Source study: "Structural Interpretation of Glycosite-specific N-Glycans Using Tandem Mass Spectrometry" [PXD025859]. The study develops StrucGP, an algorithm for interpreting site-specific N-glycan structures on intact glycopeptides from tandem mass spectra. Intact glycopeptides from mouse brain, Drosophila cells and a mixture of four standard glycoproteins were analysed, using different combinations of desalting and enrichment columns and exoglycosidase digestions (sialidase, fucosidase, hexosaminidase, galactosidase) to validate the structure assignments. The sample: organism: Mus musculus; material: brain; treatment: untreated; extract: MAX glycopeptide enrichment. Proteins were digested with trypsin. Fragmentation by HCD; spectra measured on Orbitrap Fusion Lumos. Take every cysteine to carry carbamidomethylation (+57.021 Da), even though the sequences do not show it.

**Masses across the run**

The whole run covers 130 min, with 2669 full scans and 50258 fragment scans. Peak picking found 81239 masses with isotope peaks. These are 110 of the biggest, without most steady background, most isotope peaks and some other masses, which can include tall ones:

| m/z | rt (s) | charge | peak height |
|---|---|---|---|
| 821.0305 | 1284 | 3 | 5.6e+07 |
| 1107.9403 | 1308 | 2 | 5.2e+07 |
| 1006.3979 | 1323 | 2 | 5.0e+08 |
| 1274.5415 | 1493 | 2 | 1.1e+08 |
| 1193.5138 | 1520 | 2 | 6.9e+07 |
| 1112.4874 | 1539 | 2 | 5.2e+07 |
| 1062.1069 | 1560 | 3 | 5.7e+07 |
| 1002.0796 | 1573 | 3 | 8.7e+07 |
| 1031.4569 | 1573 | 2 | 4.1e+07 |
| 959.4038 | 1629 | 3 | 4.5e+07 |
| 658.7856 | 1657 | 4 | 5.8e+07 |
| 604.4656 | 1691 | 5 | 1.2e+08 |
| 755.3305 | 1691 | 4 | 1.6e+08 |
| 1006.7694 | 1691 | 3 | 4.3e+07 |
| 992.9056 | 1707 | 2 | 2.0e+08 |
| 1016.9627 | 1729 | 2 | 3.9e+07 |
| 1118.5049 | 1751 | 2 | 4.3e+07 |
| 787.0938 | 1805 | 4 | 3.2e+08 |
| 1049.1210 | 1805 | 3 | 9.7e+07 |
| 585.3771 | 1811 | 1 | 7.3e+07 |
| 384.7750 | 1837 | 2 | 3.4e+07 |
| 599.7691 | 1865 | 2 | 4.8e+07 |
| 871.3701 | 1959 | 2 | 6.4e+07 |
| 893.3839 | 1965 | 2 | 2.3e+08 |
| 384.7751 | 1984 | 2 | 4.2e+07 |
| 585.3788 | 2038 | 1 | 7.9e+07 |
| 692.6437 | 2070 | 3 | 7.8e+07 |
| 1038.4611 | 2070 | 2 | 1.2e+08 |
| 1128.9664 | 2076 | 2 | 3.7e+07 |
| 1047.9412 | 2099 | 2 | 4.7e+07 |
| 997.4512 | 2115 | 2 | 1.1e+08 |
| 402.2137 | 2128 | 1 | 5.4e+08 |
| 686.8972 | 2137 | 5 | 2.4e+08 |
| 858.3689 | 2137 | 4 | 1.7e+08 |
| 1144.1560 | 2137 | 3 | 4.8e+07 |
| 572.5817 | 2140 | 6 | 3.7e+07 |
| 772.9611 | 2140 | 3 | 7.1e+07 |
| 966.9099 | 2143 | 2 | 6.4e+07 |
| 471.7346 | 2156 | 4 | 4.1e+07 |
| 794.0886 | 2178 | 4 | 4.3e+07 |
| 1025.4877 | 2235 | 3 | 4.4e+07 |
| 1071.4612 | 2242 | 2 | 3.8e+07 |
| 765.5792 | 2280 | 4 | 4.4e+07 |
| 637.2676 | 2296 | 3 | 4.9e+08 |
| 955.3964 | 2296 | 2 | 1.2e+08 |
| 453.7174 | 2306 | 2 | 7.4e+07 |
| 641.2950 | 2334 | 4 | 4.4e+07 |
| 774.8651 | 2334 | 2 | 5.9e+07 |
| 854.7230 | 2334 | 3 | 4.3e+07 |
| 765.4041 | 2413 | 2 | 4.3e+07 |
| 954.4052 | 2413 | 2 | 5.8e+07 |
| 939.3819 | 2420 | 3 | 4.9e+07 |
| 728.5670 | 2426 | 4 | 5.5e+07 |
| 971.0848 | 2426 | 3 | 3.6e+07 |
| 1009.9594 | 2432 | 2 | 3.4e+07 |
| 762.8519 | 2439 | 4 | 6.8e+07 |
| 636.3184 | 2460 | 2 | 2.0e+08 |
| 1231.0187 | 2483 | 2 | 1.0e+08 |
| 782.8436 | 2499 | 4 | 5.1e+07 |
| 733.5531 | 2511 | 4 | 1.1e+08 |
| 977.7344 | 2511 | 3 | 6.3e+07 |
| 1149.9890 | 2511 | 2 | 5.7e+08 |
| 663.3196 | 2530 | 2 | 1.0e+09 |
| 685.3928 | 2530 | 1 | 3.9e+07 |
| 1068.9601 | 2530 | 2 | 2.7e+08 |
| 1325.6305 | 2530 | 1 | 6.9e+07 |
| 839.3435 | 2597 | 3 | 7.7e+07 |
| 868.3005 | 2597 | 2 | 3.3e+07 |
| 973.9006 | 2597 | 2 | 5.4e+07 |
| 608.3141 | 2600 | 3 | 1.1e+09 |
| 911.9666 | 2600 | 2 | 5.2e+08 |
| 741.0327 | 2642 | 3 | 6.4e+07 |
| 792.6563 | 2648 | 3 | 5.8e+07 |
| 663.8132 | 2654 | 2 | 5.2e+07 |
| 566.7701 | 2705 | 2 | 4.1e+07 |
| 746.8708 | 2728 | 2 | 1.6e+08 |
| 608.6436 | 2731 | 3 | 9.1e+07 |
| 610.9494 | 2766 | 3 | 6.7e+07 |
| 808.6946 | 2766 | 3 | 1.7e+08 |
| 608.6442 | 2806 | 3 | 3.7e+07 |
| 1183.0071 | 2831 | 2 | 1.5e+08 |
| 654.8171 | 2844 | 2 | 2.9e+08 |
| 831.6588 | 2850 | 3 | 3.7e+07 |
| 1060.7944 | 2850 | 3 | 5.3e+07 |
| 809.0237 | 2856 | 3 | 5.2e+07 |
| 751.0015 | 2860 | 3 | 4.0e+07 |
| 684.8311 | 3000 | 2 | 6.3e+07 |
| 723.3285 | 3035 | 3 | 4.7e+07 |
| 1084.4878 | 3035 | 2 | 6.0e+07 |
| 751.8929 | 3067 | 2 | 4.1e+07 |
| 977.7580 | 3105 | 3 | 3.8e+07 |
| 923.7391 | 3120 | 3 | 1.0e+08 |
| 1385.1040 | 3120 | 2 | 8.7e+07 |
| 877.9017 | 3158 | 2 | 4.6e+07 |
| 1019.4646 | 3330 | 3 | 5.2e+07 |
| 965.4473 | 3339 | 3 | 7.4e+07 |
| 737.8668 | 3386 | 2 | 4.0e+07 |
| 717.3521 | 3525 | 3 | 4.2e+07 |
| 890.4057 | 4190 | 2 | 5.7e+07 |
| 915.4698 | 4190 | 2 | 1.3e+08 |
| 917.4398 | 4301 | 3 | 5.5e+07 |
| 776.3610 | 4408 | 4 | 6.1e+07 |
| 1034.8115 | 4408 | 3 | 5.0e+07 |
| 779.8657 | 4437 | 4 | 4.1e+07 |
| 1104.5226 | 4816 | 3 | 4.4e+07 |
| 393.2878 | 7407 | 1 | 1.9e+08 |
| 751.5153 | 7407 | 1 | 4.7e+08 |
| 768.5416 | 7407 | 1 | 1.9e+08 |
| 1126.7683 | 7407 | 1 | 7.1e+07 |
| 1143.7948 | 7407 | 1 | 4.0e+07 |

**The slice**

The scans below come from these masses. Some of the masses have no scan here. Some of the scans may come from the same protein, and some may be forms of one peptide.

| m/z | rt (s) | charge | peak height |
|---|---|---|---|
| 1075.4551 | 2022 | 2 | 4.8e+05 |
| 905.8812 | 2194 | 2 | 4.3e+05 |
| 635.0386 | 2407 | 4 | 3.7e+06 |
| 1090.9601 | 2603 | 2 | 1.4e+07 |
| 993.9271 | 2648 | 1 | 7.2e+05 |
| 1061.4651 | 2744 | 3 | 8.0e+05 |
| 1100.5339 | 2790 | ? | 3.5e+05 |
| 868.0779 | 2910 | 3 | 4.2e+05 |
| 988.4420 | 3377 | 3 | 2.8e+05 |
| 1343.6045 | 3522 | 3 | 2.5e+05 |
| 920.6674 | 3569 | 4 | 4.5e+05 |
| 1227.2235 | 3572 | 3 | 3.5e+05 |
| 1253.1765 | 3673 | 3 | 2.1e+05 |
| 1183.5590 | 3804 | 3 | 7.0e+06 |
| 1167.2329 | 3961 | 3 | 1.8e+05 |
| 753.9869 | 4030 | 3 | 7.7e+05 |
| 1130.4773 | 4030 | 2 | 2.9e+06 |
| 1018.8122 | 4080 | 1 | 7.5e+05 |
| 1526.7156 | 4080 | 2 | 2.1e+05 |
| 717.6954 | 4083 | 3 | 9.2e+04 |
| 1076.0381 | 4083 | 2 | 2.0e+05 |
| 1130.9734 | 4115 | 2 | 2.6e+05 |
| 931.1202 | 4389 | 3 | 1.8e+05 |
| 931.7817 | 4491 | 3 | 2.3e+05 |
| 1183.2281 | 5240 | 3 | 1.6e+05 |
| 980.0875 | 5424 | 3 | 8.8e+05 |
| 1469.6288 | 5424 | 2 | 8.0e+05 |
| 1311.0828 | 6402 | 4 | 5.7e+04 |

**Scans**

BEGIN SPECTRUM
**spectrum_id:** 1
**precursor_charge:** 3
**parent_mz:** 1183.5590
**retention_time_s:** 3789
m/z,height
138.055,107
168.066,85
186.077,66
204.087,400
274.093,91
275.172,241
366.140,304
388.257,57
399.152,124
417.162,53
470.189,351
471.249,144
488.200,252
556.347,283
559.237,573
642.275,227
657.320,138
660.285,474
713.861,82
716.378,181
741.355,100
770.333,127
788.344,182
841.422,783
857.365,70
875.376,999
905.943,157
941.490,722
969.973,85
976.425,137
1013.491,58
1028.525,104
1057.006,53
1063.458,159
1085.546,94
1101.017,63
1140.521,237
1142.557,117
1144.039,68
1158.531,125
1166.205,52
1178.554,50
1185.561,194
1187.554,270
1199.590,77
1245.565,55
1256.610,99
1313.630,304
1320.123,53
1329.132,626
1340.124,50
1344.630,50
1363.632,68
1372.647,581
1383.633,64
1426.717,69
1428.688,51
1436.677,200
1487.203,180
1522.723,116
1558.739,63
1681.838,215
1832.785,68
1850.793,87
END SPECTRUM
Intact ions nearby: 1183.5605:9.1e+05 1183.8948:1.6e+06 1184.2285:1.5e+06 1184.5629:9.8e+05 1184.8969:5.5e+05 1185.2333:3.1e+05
Best candidate: MSRSSGRVYYFNHITNASQ[Deamidated]WERPSGNSSSGGK
Reliability: unlikely
Alternatives: MSRSSGRVYYFN[Deamidated]HITNASQWERPSGNSSSGGK [unlikely]; MSRSSGRVYYFNHITN[Deamidated]ASQWERPSGNSSSGGK [unlikely]
The fragments leave the site open.
Peaks accounted for (first sequence): 875.376: y17++; 1101.017: b19++; 1185.561: b20-NH3++; 1187.554: b10; 1344.630: y24++; 1428.688: b24++; 1832.785: y18-H2O; 1850.793: y18

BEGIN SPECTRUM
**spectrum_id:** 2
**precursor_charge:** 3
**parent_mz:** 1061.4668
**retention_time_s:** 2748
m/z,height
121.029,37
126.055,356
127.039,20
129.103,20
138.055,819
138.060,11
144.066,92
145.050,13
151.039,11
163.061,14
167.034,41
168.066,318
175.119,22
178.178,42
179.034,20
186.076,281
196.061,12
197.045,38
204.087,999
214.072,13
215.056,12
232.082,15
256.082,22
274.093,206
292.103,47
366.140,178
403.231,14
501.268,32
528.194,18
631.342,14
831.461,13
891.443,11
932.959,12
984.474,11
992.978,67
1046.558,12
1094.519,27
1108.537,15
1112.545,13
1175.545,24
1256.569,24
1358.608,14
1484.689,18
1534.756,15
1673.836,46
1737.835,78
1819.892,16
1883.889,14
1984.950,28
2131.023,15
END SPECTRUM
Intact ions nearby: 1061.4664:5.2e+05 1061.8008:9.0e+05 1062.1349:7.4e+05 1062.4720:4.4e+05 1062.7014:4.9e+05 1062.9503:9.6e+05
Best candidate: VQNM[Oxidation]SQSIEVLDR carrying about 1648 Da of N-glycan of unsettled composition
Reliability: probable
Alternatives: none found
Peaks accounted for: 138.055: HexNAc fragment; 144.066: HexNAc fragment; 168.066: HexNAc-2H2O; 175.119: y1; 186.076: HexNAc-H2O; 204.087: HexNAc; 366.140: HexHexNAc; 403.231: y3; 528.194: Hex2HexNAc; 631.342: y5; 831.461: y7; 1046.558: y9; 1534.756: Y0; 1737.835: Y1; 1883.889: Y1+Fuc

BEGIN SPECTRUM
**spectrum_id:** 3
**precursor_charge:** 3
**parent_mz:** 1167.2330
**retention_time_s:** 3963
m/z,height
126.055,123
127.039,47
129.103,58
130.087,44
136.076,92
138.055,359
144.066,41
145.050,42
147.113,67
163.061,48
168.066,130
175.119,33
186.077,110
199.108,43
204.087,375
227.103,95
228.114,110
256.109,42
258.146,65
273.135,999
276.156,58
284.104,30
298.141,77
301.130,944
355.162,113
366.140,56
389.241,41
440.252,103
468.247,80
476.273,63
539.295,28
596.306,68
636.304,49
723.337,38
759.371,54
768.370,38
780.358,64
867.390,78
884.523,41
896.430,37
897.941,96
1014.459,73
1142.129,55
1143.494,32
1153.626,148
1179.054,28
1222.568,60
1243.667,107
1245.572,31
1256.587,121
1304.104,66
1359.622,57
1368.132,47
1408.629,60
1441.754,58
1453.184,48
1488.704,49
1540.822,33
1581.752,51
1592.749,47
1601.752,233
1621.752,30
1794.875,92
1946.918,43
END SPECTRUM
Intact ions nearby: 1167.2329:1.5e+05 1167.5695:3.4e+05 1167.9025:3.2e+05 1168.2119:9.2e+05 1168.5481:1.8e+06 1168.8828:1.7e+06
Best candidate: ISTN[Glycan:HexNAc2Hex5]ITLVCKPGDLESAPVLR
Reliability: probable
Alternatives: none found
Peaks accounted for: 138.055: HexNAc fragment; 144.066: HexNAc fragment; 168.066: HexNAc-2H2O; 175.119: y1; 186.077: HexNAc-H2O; 204.087: HexNAc; 366.140: HexHexNAc; 884.523: y8; 1142.129: Y0++; 1153.626: y11; 1243.667: Y1++; 1441.754: y13; 1540.822: y14

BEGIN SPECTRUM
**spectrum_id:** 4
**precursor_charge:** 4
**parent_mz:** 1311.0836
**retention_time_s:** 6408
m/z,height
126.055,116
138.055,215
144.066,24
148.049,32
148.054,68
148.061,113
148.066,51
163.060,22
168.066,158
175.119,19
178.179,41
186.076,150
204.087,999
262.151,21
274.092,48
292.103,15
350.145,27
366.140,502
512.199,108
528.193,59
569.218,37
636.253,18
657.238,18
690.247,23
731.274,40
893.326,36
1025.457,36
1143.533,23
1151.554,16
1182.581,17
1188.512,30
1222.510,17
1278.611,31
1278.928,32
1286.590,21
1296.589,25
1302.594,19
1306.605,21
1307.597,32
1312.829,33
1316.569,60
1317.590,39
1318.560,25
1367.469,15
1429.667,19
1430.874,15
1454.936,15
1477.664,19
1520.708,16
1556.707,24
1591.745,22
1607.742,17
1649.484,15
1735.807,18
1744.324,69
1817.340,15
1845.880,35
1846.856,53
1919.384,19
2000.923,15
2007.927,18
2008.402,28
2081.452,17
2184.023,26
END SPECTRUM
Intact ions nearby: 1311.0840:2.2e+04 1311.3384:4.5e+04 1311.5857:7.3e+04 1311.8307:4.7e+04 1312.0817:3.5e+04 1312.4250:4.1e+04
Best candidate: EEVQNLTSVLNELQEEIGAYDYDELQSR with an N-glycan of about 1956 Da, composition not settled, taking the precursor as the M+1 isotope peak
Reliability: probable
Alternatives: none found
Peaks accounted for: 138.055: HexNAc fragment; 144.066: HexNAc fragment; 168.066: HexNAc-2H2O; 175.119: y1; 186.076: HexNAc-H2O; 204.087: HexNAc; 262.151: y2; 366.140: HexHexNAc; 512.199: HexHexNAcFuc; 528.193: Hex2HexNAc; 1025.457: y8; 1188.512: y9; 1286.590: y22++; 1316.569: y11; 1429.667: y12; 1744.324: Y1++; 1817.340: Y1+Fuc++; 1845.880: Y2++; 2007.927: Y4++

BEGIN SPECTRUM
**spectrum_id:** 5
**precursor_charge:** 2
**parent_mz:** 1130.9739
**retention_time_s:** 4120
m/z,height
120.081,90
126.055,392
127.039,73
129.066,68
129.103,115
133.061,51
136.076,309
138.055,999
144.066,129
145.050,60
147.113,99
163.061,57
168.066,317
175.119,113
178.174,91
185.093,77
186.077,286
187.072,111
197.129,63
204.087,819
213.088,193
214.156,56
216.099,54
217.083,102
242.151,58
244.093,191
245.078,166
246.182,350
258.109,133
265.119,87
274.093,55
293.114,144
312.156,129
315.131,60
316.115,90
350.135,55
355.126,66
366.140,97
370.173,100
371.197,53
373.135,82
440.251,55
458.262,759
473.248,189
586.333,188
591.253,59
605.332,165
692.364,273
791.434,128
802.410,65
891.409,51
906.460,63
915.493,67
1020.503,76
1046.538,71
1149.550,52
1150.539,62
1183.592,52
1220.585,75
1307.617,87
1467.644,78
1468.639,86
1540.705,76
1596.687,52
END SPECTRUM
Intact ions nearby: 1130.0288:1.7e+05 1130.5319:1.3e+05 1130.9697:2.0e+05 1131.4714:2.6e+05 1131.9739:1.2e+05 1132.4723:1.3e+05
Best candidate: DQ[Deamidated]AGEYECSAENDVSFPDVK
Reliability: probable
Alternatives: DQAGEYECSAENDVSFPDVK selected as M+1 [unlikely]
A deamidated peptide is hard to tell from a heavier isotope of the unmodified one.
Peaks accounted for (first sequence): 120.081: Imm-F; 129.103: y1-H2O; 136.076: Imm-Y; 147.113: y1; 217.083: a2; 245.078: b2; 246.182: y2; 258.109: Q[Deamidated]AG internal; 312.156: PDV internal; 315.131: AEN internal; 316.115: b3; 350.135: GEY internal; 355.126: b4-H2O; 373.135: b4; 440.251: y4-H2O; 458.262: y4; 605.332: y5; 692.364: y6; 791.434: y7; 906.460: y8; 1020.503: y9; 1149.550: y10; 1220.585: y11; 1307.617: y12; 1467.644: y13; 1468.639: y13 isotope; 1596.687: y14

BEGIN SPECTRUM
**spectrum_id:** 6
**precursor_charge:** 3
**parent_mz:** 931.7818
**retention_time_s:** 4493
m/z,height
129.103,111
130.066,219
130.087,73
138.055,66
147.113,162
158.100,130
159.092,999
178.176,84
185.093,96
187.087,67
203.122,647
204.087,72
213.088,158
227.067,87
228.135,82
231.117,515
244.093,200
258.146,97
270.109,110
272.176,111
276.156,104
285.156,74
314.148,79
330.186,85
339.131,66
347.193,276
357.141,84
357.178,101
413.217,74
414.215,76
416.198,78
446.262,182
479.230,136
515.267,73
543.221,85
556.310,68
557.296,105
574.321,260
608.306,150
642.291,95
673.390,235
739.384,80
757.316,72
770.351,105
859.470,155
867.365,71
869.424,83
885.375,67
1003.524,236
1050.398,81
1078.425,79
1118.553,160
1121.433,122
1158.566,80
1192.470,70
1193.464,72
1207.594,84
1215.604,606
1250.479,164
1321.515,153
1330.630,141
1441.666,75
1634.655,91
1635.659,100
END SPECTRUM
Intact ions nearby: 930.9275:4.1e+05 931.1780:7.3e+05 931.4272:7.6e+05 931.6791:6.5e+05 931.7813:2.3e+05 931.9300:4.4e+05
Best candidate: HTGPGILSMANAGPNTN[Deamidated]GSQFFICTAK selected as M+1
Reliability: possible
Alternatives: HTGPGILSMANAGPN[Deamidated]TNGSQFFICTAK selected as M+1 [unlikely]
Peaks accounted for (first sequence): 129.103: y1-H2O; 130.087: y1-NH3; 147.113: y1; 479.230: y4; 739.384: y6; 869.424: y7-NH3; 1158.566: y10; 1207.594: b13

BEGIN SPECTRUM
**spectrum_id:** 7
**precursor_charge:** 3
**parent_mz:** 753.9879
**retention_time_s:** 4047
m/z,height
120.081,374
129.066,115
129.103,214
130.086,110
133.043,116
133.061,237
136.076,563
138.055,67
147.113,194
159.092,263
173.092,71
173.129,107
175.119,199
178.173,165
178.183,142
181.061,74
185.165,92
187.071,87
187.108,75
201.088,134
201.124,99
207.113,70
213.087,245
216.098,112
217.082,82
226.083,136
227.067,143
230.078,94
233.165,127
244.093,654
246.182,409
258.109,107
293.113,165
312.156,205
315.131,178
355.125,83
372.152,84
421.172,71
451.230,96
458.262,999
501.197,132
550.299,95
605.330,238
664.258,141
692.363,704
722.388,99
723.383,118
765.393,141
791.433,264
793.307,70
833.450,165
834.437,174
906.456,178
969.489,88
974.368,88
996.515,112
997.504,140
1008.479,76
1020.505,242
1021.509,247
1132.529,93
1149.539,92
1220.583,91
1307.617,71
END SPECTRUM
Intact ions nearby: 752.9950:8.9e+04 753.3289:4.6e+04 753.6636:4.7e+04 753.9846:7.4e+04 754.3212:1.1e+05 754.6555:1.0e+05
Relative to scan 5, the neutral mass is about 0.99 Da lighter. The peaks in common include scan 5's y5, y6, y7, y8, y9, y10, y11 and y12. Shifted by that mass: scan 5's b2 to 244.093, b3 to 315.131, b4 to 372.152.
Best candidate: DQAGEYECSAENDVSFPDVK
Reliability: confident
Alternatives: none found
Peaks accounted for: 120.081: Imm-F; 129.066: AG internal; 129.103: y1-H2O; 130.086: y1-NH3; 133.043: Imm-C(cam); 136.076: Imm-Y; 147.113: y1; 173.092: AE-CO internal; 187.071: GE internal; 187.108: VS internal; 201.088: AE internal; 213.087: PD internal; 216.098: a2; 226.083: b2-H2O; 227.067: b2-NH3; 230.078: ND internal; 244.093: b2; 246.182: y2; 258.109: AGE internal; 293.113: EY internal; 312.156: PDV internal; 315.131: b3; 355.125: b4-NH3; 372.152: b4; 421.172: AGEY internal; 458.262: y4; 501.197: b5; 605.330: y5; 664.258: b6; 692.363: y6; 791.433: y7; 793.307: b7; 906.456: y8; 1020.505: y9; 1021.509: y9 isotope; 1132.529: y10-NH3; 1149.539: y10; 1220.583: y11; 1307.617: y12

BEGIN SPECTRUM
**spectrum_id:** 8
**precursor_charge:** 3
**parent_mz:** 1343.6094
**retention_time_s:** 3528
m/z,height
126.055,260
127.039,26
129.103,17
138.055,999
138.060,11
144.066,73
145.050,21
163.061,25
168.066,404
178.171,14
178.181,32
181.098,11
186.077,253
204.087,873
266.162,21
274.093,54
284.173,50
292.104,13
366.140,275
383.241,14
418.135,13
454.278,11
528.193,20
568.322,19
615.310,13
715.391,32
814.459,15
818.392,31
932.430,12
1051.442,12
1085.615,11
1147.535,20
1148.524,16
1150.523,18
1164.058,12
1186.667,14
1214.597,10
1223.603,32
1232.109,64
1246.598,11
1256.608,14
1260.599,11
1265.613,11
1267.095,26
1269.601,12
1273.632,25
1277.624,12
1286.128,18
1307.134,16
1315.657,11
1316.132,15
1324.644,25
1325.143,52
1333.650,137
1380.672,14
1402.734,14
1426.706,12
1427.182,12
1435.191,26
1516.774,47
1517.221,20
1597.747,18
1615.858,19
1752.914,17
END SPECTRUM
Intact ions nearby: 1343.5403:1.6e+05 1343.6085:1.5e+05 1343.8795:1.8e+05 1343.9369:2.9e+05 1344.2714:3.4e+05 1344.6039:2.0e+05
Best candidate: FQNSSFHVNSETGTLVFNAVHK with an N-glycan of about 1566 Da, composition not settled
Reliability: probable
Alternatives: none found
Peaks accounted for: 129.103: y1-H2O; 138.055: HexNAc fragment; 144.066: HexNAc fragment; 168.066: HexNAc-2H2O; 186.077: HexNAc-H2O; 204.087: HexNAc; 266.162: y2-H2O; 284.173: y2; 366.140: HexHexNAc; 383.241: y3; 454.278: y4; 528.193: Hex2HexNAc; 568.322: y5; 715.391: y6; 814.459: y7; 1085.615: y10; 1148.524: b10; 1186.667: y11; 1232.109: Y0++; 1333.650: Y1++; 1402.734: y13; 1435.191: Y2++; 1516.774: y14; 1615.858: y15; 1752.914: y16

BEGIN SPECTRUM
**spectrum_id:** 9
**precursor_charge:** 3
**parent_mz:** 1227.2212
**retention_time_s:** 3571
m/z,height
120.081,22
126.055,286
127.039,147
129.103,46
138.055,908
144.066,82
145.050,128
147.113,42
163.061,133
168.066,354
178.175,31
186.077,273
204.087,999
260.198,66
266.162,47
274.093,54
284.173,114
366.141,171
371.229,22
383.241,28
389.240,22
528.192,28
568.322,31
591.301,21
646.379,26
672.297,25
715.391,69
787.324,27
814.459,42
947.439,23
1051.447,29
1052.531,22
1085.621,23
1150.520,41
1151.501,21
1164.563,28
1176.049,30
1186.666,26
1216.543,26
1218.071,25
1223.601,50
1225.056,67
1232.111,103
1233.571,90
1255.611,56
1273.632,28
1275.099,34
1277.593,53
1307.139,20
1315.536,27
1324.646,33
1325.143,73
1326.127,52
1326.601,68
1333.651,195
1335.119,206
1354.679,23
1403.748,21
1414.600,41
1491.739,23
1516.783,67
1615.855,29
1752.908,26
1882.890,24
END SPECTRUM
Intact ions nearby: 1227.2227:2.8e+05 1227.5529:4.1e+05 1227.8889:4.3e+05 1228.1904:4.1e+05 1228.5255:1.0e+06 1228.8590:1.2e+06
Best candidate: FQNSSFHVNSETGTLVFNAVHK carrying about 1216 Da of N-glycan of unsettled composition
Reliability: probable
Alternatives: none found
Peaks accounted for: 120.081: Imm-F; 129.103: y1-H2O; 138.055: HexNAc fragment; 144.066: HexNAc fragment; 147.113: y1; 168.066: HexNAc-2H2O; 186.077: HexNAc-H2O; 204.087: HexNAc; 266.162: y2-H2O; 284.173: y2; 366.141: HexHexNAc; 371.229: GTLV internal; 383.241: y3; 528.192: Hex2HexNAc; 568.322: y5; 715.391: y6; 814.459: y7; 947.439: b8; 1085.621: y10; 1186.666: y11; 1232.111: Y0++; 1333.651: Y1++; 1516.783: y14; 1615.855: y15; 1752.908: y16

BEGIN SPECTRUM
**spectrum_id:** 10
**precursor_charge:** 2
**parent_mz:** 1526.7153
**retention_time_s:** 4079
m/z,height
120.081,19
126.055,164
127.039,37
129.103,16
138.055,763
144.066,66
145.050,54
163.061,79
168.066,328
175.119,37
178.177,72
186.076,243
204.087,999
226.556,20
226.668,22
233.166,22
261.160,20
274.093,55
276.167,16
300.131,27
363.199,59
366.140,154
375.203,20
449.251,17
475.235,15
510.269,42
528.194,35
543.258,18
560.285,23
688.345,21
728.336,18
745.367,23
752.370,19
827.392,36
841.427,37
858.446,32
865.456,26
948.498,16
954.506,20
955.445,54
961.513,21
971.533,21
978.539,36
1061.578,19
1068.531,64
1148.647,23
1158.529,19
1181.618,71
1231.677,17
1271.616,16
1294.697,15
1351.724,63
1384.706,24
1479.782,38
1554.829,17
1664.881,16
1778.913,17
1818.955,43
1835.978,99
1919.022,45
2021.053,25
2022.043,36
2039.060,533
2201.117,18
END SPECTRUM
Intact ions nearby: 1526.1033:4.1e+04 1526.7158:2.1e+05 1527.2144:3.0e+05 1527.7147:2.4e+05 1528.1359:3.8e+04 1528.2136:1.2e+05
Best candidate: LFNGQQGIIIQNFSTR carrying about 1216 Da of N-glycan of unsettled composition
Reliability: probable
Alternatives: none found
Peaks accounted for: 120.081: Imm-F; 138.055: HexNAc fragment; 144.066: HexNAc fragment; 168.066: HexNAc-2H2O; 175.119: y1; 186.076: HexNAc-H2O; 204.087: HexNAc; 233.166: a2; 261.160: b2; 276.167: y2; 300.131: NGQ internal; 363.199: y3; 366.140: HexHexNAc; 375.203: b3; 510.269: y4; 528.194: Hex2HexNAc; 543.258: b5-NH3; 560.285: b5; 688.345: b6; 728.336: b7-NH3; 745.367: b7; 752.370: y6; 841.427: b8-NH3; 858.446: b8; 865.456: y7; 954.506: b9-NH3; 961.513: y8-NH3; 971.533: b9; 978.539: y8; 1148.647: y10; 1835.978: Y0; 2039.060: Y1

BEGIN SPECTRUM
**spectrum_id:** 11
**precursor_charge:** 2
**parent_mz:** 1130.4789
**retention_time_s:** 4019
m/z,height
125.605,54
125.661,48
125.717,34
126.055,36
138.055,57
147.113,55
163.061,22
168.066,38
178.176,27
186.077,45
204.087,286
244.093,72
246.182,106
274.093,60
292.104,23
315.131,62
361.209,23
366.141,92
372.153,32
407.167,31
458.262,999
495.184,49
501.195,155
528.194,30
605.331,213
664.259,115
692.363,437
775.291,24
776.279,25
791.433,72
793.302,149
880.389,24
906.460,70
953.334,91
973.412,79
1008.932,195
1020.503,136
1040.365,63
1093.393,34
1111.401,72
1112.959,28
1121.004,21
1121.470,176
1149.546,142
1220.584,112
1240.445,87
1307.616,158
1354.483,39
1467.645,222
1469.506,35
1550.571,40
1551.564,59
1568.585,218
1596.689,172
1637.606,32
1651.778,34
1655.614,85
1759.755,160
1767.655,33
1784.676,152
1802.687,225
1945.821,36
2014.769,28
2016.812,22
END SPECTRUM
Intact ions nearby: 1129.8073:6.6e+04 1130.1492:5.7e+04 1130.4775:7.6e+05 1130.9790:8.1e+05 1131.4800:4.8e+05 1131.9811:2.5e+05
Same neutral mass as scan 7, in a different charge state and at about the same time. Shared peaks include scan 7's y5, y6, y7, y8, y9, y10, y11 and y12.
Best candidate: DQAGEYECSAENDVSFPDVK
Reliability: confident
Alternatives: none found
Peaks accounted for: 147.113: y1; 244.093: b2; 246.182: y2; 315.131: b3; 361.209: y3; 372.153: b4; 458.262: y4; 501.195: b5; 605.331: y5; 664.259: b6; 692.363: y6; 775.291: b7-H2O; 776.279: b7-NH3; 791.433: y7; 793.302: b7; 880.389: y15++; 906.460: y8; 953.334: b8; 973.412: y17++; 1008.932: y18++; 1020.503: y9; 1040.365: b9; 1093.393: b10-H2O; 1111.401: b10; 1121.470: precursor-H2O++; 1149.546: y10; 1220.584: y11; 1240.445: b11; 1307.616: y12; 1354.483: b12; 1467.645: y13; 1469.506: b13; 1550.571: b14-H2O; 1551.564: b14-NH3; 1568.585: b14; 1596.689: y14; 1637.606: b15-H2O; 1655.614: b15; 1759.755: y15; 1784.676: b16-H2O; 1802.687: b16; 1945.821: y17; 2014.769: b18

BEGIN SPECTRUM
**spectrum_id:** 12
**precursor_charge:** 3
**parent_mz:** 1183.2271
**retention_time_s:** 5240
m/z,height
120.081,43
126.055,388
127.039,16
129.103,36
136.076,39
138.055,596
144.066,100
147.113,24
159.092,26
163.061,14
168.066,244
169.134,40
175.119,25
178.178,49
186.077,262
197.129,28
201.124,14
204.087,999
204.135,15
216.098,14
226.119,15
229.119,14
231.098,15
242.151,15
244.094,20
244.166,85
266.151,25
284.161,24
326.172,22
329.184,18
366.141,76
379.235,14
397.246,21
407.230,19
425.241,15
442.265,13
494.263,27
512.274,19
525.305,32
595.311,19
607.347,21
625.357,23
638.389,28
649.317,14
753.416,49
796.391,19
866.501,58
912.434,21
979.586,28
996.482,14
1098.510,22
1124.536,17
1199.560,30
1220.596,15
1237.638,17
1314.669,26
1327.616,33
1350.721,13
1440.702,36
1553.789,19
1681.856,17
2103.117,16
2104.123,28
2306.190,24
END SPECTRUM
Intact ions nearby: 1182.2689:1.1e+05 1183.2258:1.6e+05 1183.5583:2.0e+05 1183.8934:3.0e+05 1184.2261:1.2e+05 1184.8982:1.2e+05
Best candidate: LDPVSLQILQTWNTSYPK carrying about 1445 Da of N-glycan of unsettled composition
Reliability: probable
Alternatives: none found
Peaks accounted for: 129.103: y1-H2O; 136.076: Imm-Y; 138.055: HexNAc fragment; 144.066: HexNAc fragment; 147.113: y1; 159.092: Imm-W; 168.066: HexNAc-2H2O; 169.134: PV-CO internal; 186.077: HexNAc-H2O; 197.129: PV internal; 201.124: a2; 204.087: HexNAc; 216.098: NT internal; 229.119: b2; 242.151: LQ internal; 244.166: y2; 266.151: PVS-H2O internal; 284.161: PVS internal; 326.172: b3; 329.184: SLQ internal; 366.141: HexHexNAc; 397.246: a4; 407.230: y3; 425.241: b4; 442.265: SLQI internal; 494.263: y4; 512.274: b5; 525.305: PVSLQ internal; 595.311: y5; 607.347: b6-H2O; 625.357: b6; 638.389: PVSLQI internal; 753.416: b7; 866.501: b8; 979.586: b9; 996.482: y8; 1124.536: y9; 1220.596: y10-NH3; 1350.721: y11; 2103.117: Y0; 2104.123: Y0 isotope; 2306.190: Y1

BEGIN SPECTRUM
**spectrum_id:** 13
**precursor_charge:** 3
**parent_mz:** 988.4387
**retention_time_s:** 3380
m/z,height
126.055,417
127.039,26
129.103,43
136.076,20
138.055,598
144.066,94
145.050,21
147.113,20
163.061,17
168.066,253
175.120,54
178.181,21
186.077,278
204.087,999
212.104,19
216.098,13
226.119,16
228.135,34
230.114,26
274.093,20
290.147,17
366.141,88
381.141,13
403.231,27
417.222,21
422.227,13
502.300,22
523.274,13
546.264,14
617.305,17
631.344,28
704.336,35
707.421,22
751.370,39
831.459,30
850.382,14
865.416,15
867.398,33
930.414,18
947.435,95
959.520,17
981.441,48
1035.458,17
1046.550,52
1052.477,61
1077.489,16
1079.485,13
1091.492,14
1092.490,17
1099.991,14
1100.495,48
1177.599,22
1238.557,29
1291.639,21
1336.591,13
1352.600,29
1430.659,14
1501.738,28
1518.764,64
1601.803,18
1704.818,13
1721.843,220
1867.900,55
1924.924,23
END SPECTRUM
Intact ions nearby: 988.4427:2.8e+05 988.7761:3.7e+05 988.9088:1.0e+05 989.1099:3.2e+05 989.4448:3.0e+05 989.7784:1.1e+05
Best candidate: VQN[Glycan:HexNAc4Hex3Fuc1]MSQSIEVLDR
Reliability: probable
Alternatives: none found
Peaks accounted for: 138.055: HexNAc fragment; 144.066: HexNAc fragment; 168.066: HexNAc-2H2O; 175.120: y1; 186.077: HexNAc-H2O; 204.087: HexNAc; 216.098: SQ internal; 228.135: b2; 290.147: y2; 366.141: HexHexNAc; 403.231: y3; 502.300: y4; 631.344: y5; 831.459: y7; 959.520: y8; 1046.550: y9; 1177.599: y10; 1291.639: y11; 1518.764: Y0; 1721.843: Y1; 1867.900: Y1+Fuc; 1924.924: Y2

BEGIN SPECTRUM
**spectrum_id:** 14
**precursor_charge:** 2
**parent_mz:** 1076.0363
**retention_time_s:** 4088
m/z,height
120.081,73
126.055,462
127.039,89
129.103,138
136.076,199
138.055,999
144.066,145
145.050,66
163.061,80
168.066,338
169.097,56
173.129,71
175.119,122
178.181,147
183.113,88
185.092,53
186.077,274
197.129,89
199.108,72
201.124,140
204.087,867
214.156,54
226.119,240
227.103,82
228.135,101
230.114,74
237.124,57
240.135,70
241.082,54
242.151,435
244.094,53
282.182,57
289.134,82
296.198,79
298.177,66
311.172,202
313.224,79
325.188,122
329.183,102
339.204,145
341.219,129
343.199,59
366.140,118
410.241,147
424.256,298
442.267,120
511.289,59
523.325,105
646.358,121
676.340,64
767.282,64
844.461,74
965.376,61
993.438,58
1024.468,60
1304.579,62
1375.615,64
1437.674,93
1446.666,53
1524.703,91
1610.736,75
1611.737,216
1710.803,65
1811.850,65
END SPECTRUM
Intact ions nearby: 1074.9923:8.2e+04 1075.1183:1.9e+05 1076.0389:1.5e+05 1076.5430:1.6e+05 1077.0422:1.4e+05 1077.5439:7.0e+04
Best candidate: GAIVTVSSGSCCKPTPQLAAF
Reliability: probable
Alternatives: none found
Peaks accounted for: 120.081: Imm-F; 214.156: a3; 237.124: y2; 242.151: b3; 313.224: a4; 341.219: b4; 424.256: b5-H2O; 442.267: b5; 523.325: b6-H2O; 646.358: y6; 844.461: y8; 1610.736: y15

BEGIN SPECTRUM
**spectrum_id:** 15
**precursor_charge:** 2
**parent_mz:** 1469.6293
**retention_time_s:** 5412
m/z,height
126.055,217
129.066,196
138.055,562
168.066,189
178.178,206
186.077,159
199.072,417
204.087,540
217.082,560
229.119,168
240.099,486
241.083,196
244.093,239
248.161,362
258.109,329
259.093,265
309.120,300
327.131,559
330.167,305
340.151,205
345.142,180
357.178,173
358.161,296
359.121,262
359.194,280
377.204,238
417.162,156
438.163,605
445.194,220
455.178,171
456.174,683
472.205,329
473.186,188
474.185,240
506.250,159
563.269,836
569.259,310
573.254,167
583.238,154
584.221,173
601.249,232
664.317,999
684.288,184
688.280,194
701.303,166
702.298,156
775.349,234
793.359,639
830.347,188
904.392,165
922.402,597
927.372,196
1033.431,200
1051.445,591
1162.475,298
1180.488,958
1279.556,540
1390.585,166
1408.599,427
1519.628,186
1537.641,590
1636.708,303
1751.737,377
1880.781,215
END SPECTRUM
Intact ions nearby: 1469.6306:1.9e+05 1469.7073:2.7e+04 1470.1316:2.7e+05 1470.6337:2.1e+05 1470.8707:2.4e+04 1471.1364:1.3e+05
Best candidate: EQSELDQDLEDVEEVEEEETGEETK
Reliability: confident
Alternatives: none found
Peaks accounted for: 199.072: SE-H2O internal; 217.082: SE internal; 229.119: LD internal; 240.099: b2-H2O; 241.083: b2-NH3; 244.093: DQ internal; 248.161: y2; 258.109: b2; 259.093: EE internal; 327.131: b3-H2O; 330.167: SEL internal; 340.151: ELD-H2O internal; 345.142: b3; 357.178: LDQ internal; 358.161: ELD internal; 359.121: DQD internal; 359.194: y3-H2O; 377.204: y3; 417.162: EETG internal; 445.194: SELD internal; 456.174: b4-H2O; 472.205: LDQD internal; 473.186: DLED internal; 474.185: b4; 506.250: y4; 563.269: y5; 569.259: b5-H2O; 664.317: y6; 684.288: b6-H2O; 702.298: b6; 775.349: y7-H2O; 793.359: y7; 830.347: b7; 904.392: y8-H2O; 922.402: y8; 927.372: b8-H2O; 1033.431: y9-H2O; 1051.445: y9; 1162.475: y10-H2O; 1180.488: y10; 1279.556: y11; 1390.585: y12-H2O; 1408.599: y12; 1519.628: y13-H2O; 1537.641: y13; 1636.708: y14; 1751.737: y15; 1880.781: y16

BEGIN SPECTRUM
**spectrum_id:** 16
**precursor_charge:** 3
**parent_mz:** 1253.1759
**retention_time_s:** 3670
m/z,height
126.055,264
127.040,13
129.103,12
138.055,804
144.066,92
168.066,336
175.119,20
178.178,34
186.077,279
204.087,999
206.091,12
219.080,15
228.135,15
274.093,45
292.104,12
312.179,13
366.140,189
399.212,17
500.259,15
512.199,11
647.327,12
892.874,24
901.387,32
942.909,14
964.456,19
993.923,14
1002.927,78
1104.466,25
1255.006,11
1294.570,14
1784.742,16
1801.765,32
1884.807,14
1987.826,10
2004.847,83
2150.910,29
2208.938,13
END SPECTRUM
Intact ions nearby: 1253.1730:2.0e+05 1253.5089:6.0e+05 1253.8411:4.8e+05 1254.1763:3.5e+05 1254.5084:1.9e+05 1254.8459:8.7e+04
Best candidate: SMVDFMNTDNFTSHR with an N-glycan of about 1956 Da, composition not settled
Reliability: probable
Alternatives: none found
Peaks accounted for: 138.055: HexNAc fragment; 144.066: HexNAc fragment; 168.066: HexNAc-2H2O; 175.119: y1; 186.077: HexNAc-H2O; 204.087: HexNAc; 219.080: b2; 312.179: y2; 366.140: HexHexNAc; 399.212: y3; 500.259: y4; 512.199: HexHexNAcFuc; 647.327: y5; 901.387: Y0++; 1002.927: Y1++; 1104.466: Y2++; 1801.765: Y0; 2004.847: Y1; 2150.910: Y1+Fuc

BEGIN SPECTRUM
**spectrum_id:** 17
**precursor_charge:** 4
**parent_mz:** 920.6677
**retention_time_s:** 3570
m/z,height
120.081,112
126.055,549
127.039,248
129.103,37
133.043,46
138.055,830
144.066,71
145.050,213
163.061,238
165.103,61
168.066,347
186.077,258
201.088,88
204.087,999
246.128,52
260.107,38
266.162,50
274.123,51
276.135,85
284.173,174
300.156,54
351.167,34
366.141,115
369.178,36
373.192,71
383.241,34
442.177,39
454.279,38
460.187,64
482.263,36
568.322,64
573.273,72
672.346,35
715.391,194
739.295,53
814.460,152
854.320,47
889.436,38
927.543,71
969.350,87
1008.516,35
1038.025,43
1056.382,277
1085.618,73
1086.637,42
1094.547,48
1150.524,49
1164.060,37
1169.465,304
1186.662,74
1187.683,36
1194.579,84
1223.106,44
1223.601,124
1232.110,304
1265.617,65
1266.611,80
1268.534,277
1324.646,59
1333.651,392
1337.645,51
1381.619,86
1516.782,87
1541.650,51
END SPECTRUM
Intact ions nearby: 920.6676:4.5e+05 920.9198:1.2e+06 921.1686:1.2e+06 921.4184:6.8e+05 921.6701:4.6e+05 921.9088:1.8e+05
Best candidate: FQN[Glycan:HexNAc2Hex5]SSFHVNSETGTLVFNAVHK
Reliability: probable
Alternatives: none found
Peaks accounted for: 120.081: Imm-F; 129.103: y1-H2O; 138.055: HexNAc fragment; 144.066: HexNAc fragment; 168.066: HexNAc-2H2O; 186.077: HexNAc-H2O; 204.087: HexNAc; 266.162: y2-H2O; 276.135: b2; 284.173: y2; 366.141: HexHexNAc; 383.241: y3; 454.279: y4; 460.187: b4-NH3; 568.322: y5; 715.391: y6; 814.460: y7; 889.436: Y1+++; 927.543: y8; 1085.618: y10; 1094.547: y20++; 1186.662: y11; 1232.110: Y0++; 1333.651: Y1++; 1516.782: y14

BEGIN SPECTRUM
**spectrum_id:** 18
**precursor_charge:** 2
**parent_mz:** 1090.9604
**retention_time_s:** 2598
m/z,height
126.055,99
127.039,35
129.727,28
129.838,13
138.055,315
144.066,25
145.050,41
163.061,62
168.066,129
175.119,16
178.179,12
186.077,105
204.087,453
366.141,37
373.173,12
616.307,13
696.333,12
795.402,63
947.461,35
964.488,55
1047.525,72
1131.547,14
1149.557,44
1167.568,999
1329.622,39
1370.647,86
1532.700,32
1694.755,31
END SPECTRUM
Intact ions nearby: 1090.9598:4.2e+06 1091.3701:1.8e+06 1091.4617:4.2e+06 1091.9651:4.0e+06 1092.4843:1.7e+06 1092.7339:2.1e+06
Best candidate: ASVDVFGN[Glycan:HexNAc2Hex5]R
Reliability: probable
Alternatives: none found
Peaks accounted for: 138.055: HexNAc fragment; 144.066: HexNAc fragment; 168.066: HexNAc-2H2O; 175.119: y1; 186.077: HexNAc-H2O; 204.087: HexNAc; 366.141: HexHexNAc; 373.173: b4; 964.488: Y0; 1167.568: Y1; 1370.647: Y2; 1532.700: Y3; 1694.755: Y4

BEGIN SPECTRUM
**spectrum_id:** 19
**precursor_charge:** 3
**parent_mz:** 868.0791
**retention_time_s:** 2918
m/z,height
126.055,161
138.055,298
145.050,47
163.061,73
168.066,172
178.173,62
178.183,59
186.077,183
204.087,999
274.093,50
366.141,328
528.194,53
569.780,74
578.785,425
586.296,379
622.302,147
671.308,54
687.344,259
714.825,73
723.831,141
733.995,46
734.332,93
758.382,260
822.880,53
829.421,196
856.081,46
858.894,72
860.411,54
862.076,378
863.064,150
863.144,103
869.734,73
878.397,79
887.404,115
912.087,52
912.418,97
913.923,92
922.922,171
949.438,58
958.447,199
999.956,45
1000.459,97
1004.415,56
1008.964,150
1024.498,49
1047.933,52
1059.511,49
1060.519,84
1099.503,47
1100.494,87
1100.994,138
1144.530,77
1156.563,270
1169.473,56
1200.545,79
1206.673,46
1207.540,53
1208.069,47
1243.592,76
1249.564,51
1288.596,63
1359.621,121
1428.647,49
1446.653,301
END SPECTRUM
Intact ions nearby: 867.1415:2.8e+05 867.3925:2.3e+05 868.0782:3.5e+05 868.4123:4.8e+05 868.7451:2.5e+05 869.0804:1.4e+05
Best candidate: TSSVVEEHFQGSASPTEAATPAAGDR
Reliability: probable
Alternatives: none found
Peaks accounted for: 569.780: y12-H2O++; 578.785: y12++; 586.296: y6; 622.302: y13++; 671.308: b13-H2O++; 687.344: y7; 714.825: b14-H2O++; 723.831: b14++; 758.382: y8; 822.880: b16++; 829.421: y9; 858.894: y18-NH3++; 862.076: precursor-H2O+++; 878.397: b17-H2O++; 887.404: b17++; 913.923: b18-H2O++; 922.922: b18++; 949.438: b19-H2O++; 999.956: b20-H2O++; 1000.459: y20++; 1008.964: b20++; 1059.511: y11; 1144.530: b10; 1156.563: y12; 1243.592: y13; 1288.596: b12; 1359.621: b13; 1428.647: b14-H2O; 1446.653: b14

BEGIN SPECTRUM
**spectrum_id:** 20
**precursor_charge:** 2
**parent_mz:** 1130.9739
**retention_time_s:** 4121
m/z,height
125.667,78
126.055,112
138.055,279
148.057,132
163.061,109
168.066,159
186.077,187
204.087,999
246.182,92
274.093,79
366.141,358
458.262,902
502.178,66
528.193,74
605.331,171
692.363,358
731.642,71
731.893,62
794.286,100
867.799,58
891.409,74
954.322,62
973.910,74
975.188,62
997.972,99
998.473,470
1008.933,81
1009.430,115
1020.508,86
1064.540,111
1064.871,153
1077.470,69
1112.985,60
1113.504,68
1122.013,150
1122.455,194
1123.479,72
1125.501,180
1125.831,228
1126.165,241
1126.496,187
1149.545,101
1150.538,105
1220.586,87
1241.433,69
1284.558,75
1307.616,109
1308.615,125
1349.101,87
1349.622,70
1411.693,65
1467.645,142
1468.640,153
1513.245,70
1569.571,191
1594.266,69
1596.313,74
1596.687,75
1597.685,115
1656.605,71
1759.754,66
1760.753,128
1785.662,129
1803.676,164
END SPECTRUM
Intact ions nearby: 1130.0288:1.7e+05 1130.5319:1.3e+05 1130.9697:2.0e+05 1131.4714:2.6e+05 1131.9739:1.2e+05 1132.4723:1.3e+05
Same precursor as scan 5 and at about the same time. The peaks in common include that scan's y5, y6, y9, y10, y11, y12, y13 and y14.
Best candidate: DQ[Deamidated]AGEYECSAENDVSFPDVK
Reliability: probable
Alternatives: none found
Peaks accounted for: 246.182: y2; 458.262: y4; 502.178: b5; 605.331: y5; 692.363: y6; 794.286: b7; 954.322: b8; 1008.933: y18++; 1009.430: y18++ isotope; 1020.508: y9; 1122.455: precursor-NH3++; 1149.545: y10; 1220.586: y11; 1241.433: b11; 1307.616: y12; 1308.615: y12 isotope; 1467.645: y13; 1468.640: y13 isotope; 1569.571: b14; 1596.687: y14; 1597.685: y14 isotope; 1656.605: b15; 1759.754: y15; 1760.753: y15 isotope; 1785.662: b16-H2O; 1803.676: b16

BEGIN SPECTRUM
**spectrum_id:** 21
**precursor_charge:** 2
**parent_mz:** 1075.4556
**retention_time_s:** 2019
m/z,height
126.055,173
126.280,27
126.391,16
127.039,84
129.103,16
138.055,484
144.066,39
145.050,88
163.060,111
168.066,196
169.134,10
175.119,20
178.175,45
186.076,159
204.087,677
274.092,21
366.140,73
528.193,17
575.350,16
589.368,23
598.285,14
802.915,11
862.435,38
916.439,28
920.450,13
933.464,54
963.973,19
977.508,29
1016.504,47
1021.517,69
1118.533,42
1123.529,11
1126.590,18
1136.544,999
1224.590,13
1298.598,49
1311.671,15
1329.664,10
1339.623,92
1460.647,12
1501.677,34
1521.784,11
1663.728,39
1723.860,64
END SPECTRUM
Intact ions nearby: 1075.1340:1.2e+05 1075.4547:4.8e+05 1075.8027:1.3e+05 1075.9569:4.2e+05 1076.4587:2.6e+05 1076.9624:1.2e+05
Best candidate: DNESLISR plus an N-glycan near 1216 Da; its composition is open
Reliability: probable
Alternatives: none found
Peaks accounted for: 138.055: HexNAc fragment; 144.066: HexNAc fragment; 168.066: HexNAc-2H2O; 175.119: y1; 186.076: HexNAc-H2O; 204.087: HexNAc; 366.140: HexHexNAc; 528.193: Hex2HexNAc; 575.350: y5; 933.464: Y0; 1136.544: Y1; 1339.623: Y2; 1501.677: Y3; 1663.728: Y4

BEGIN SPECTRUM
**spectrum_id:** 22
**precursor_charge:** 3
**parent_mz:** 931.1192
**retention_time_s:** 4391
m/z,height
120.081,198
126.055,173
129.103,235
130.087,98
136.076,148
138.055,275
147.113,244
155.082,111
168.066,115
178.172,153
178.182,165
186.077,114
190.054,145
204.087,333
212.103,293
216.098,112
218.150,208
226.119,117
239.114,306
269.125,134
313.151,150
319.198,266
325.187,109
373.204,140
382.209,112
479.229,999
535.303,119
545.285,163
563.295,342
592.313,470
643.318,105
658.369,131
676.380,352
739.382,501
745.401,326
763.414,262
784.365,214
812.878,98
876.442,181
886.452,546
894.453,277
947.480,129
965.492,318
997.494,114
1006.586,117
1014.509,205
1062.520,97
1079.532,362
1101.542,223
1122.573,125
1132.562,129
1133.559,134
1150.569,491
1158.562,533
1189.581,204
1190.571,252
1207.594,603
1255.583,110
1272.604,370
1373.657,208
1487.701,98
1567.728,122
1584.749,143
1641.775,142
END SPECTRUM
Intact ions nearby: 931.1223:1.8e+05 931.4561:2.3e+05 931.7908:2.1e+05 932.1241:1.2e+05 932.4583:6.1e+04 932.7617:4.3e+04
Best candidate: HTGPGILSMANAGPNTNGSQFFICTAK
Reliability: confident
Alternatives: none found
Peaks accounted for: 120.081: Imm-F; 129.103: y1-H2O; 130.087: y1-NH3; 147.113: y1; 155.082: GP internal; 212.103: PN internal; 216.098: NT internal; 218.150: y2; 226.119: AGP internal; 239.114: b2; 269.125: GPN internal; 313.151: PNT internal; 319.198: y3; 325.187: GPGI internal; 373.204: b8-H2O++; 382.209: b8++; 479.229: y4; 535.303: a6; 545.285: b6-H2O; 563.295: b6; 592.313: y5; 658.369: b7-H2O; 676.380: b7; 739.382: y6; 745.401: b8-H2O; 763.414: b8; 784.365: y14-NH3++; 812.878: y15-NH3++; 876.442: b9-H2O; 886.452: y7; 894.453: b9; 947.480: b10-H2O; 965.492: b10; 1014.509: y8; 1079.532: b11; 1101.542: y9; 1122.573: a12; 1132.562: b12-H2O; 1133.559: b12-H2O isotope; 1150.569: b12; 1158.562: y10; 1189.581: b13-H2O; 1190.571: b13-NH3; 1207.594: b13; 1255.583: y11-NH3; 1272.604: y11; 1373.657: y12; 1487.701: y13; 1567.728: y14-NH3; 1584.749: y14; 1641.775: y15

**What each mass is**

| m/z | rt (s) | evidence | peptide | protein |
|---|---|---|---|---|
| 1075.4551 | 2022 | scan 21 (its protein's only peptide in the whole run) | DNESLISR plus an N-glycan near 1216 Da; its composition is open | Ache (rests on one peptide) |
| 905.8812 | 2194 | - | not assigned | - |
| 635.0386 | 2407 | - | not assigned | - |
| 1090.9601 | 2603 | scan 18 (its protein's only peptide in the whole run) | ASVDVFGN[Glycan:HexNAc2Hex5]R | Fam171a2 (rests on one peptide) |
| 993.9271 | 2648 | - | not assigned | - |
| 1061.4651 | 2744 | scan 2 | VQNM[Oxidation]SQSIEVLDR, glycosylated (about 1648 Da of glycan, composition uncertain) | Olfm1 |
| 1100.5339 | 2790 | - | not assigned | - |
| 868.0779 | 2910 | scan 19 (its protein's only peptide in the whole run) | TSSVVEEHFQGSASPTEAATPAAGDR | Zzef1 (rests on one peptide) |
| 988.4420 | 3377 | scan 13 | VQN[Glycan:HexNAc4Hex3Fuc1]MSQSIEVLDR | Olfm1 |
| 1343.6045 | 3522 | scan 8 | FQNSSFHVNSETGTLVFNAVHK with an N-glycan of about 1566 Da, composition not settled | Jam3 |
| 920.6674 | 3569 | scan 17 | FQN[Glycan:HexNAc2Hex5]SSFHVNSETGTLVFNAVHK | Jam3 |
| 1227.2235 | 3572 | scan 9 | FQNSSFHVNSETGTLVFNAVHK plus an N-glycan near 1216 Da; its composition is open | Jam3 |
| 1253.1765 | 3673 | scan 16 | SMVDFMNTDNFTSHR plus an N-glycan near 1956 Da; its composition is open | Olfm1 |
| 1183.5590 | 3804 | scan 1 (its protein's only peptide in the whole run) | MSRSSGRVYYFNHITNASQ[Deamidated]WERPSGNSSSGGK (only a guess) | PIN1, if the peptide is right (rests on one peptide) |
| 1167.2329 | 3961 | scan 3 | ISTN[Glycan:HexNAc2Hex5]ITLVCKPGDLESAPVLR | Igf2r |
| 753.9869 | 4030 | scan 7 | DQAGEYECSAENDVSFPDVK | Negr1 |
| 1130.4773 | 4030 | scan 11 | DQAGEYECSAENDVSFPDVK | Negr1 |
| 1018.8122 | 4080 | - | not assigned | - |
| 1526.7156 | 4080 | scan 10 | LFNGQQGIIIQNFSTR with an N-glycan of about 1216 Da, composition not settled | Negr1 |
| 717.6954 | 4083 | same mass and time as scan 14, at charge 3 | GAIVTVSSGSCCKPTPQLAAF | Hsdl1 |
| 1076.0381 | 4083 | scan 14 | GAIVTVSSGSCCKPTPQLAAF | Hsdl1 |
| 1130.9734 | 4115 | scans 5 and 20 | DQ[Deamidated]AGEYECSAENDVSFPDVK | Negr1 |
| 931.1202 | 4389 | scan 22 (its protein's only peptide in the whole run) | HTGPGILSMANAGPNTNGSQFFICTAK | Ppia (rests on one peptide) |
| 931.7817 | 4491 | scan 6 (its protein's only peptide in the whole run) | HTGPGILSMANAGPNTN[Deamidated]GSQFFICTAK selected as M+1 (only a guess) | Ppia, if the peptide is right (rests on one peptide) |
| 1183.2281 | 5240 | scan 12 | LDPVSLQILQTWNTSYPK carrying about 1445 Da of N-glycan of unsettled composition | Olfm1 |
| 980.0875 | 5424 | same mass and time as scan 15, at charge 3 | EQSELDQDLEDVEEVEEEETGEETK | Nap1l1 |
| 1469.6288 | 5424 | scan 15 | EQSELDQDLEDVEEVEEEETGEETK | Nap1l1 |
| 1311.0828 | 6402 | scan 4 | EEVQNLTSVLNELQEEIGAYDYDELQSR plus an N-glycan near 1956 Da; its composition is open, taking the precursor as the M+1 isotope peak | Olfm1 |

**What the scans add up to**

- Scans 2, 4, 12, 13 and 16: 4 peptides of Noelin (Olfm1, O88998). These scans cover residues 101-113, 183-210, 279-293 and 382-399 of its 485 residues.
- Scans 5, 7, 10, 11 and 20: 2 peptides of Neuronal growth regulator 1 (Negr1, Q80Z24). These scans cover residues 190-209 and 258-273 of its 348 residues.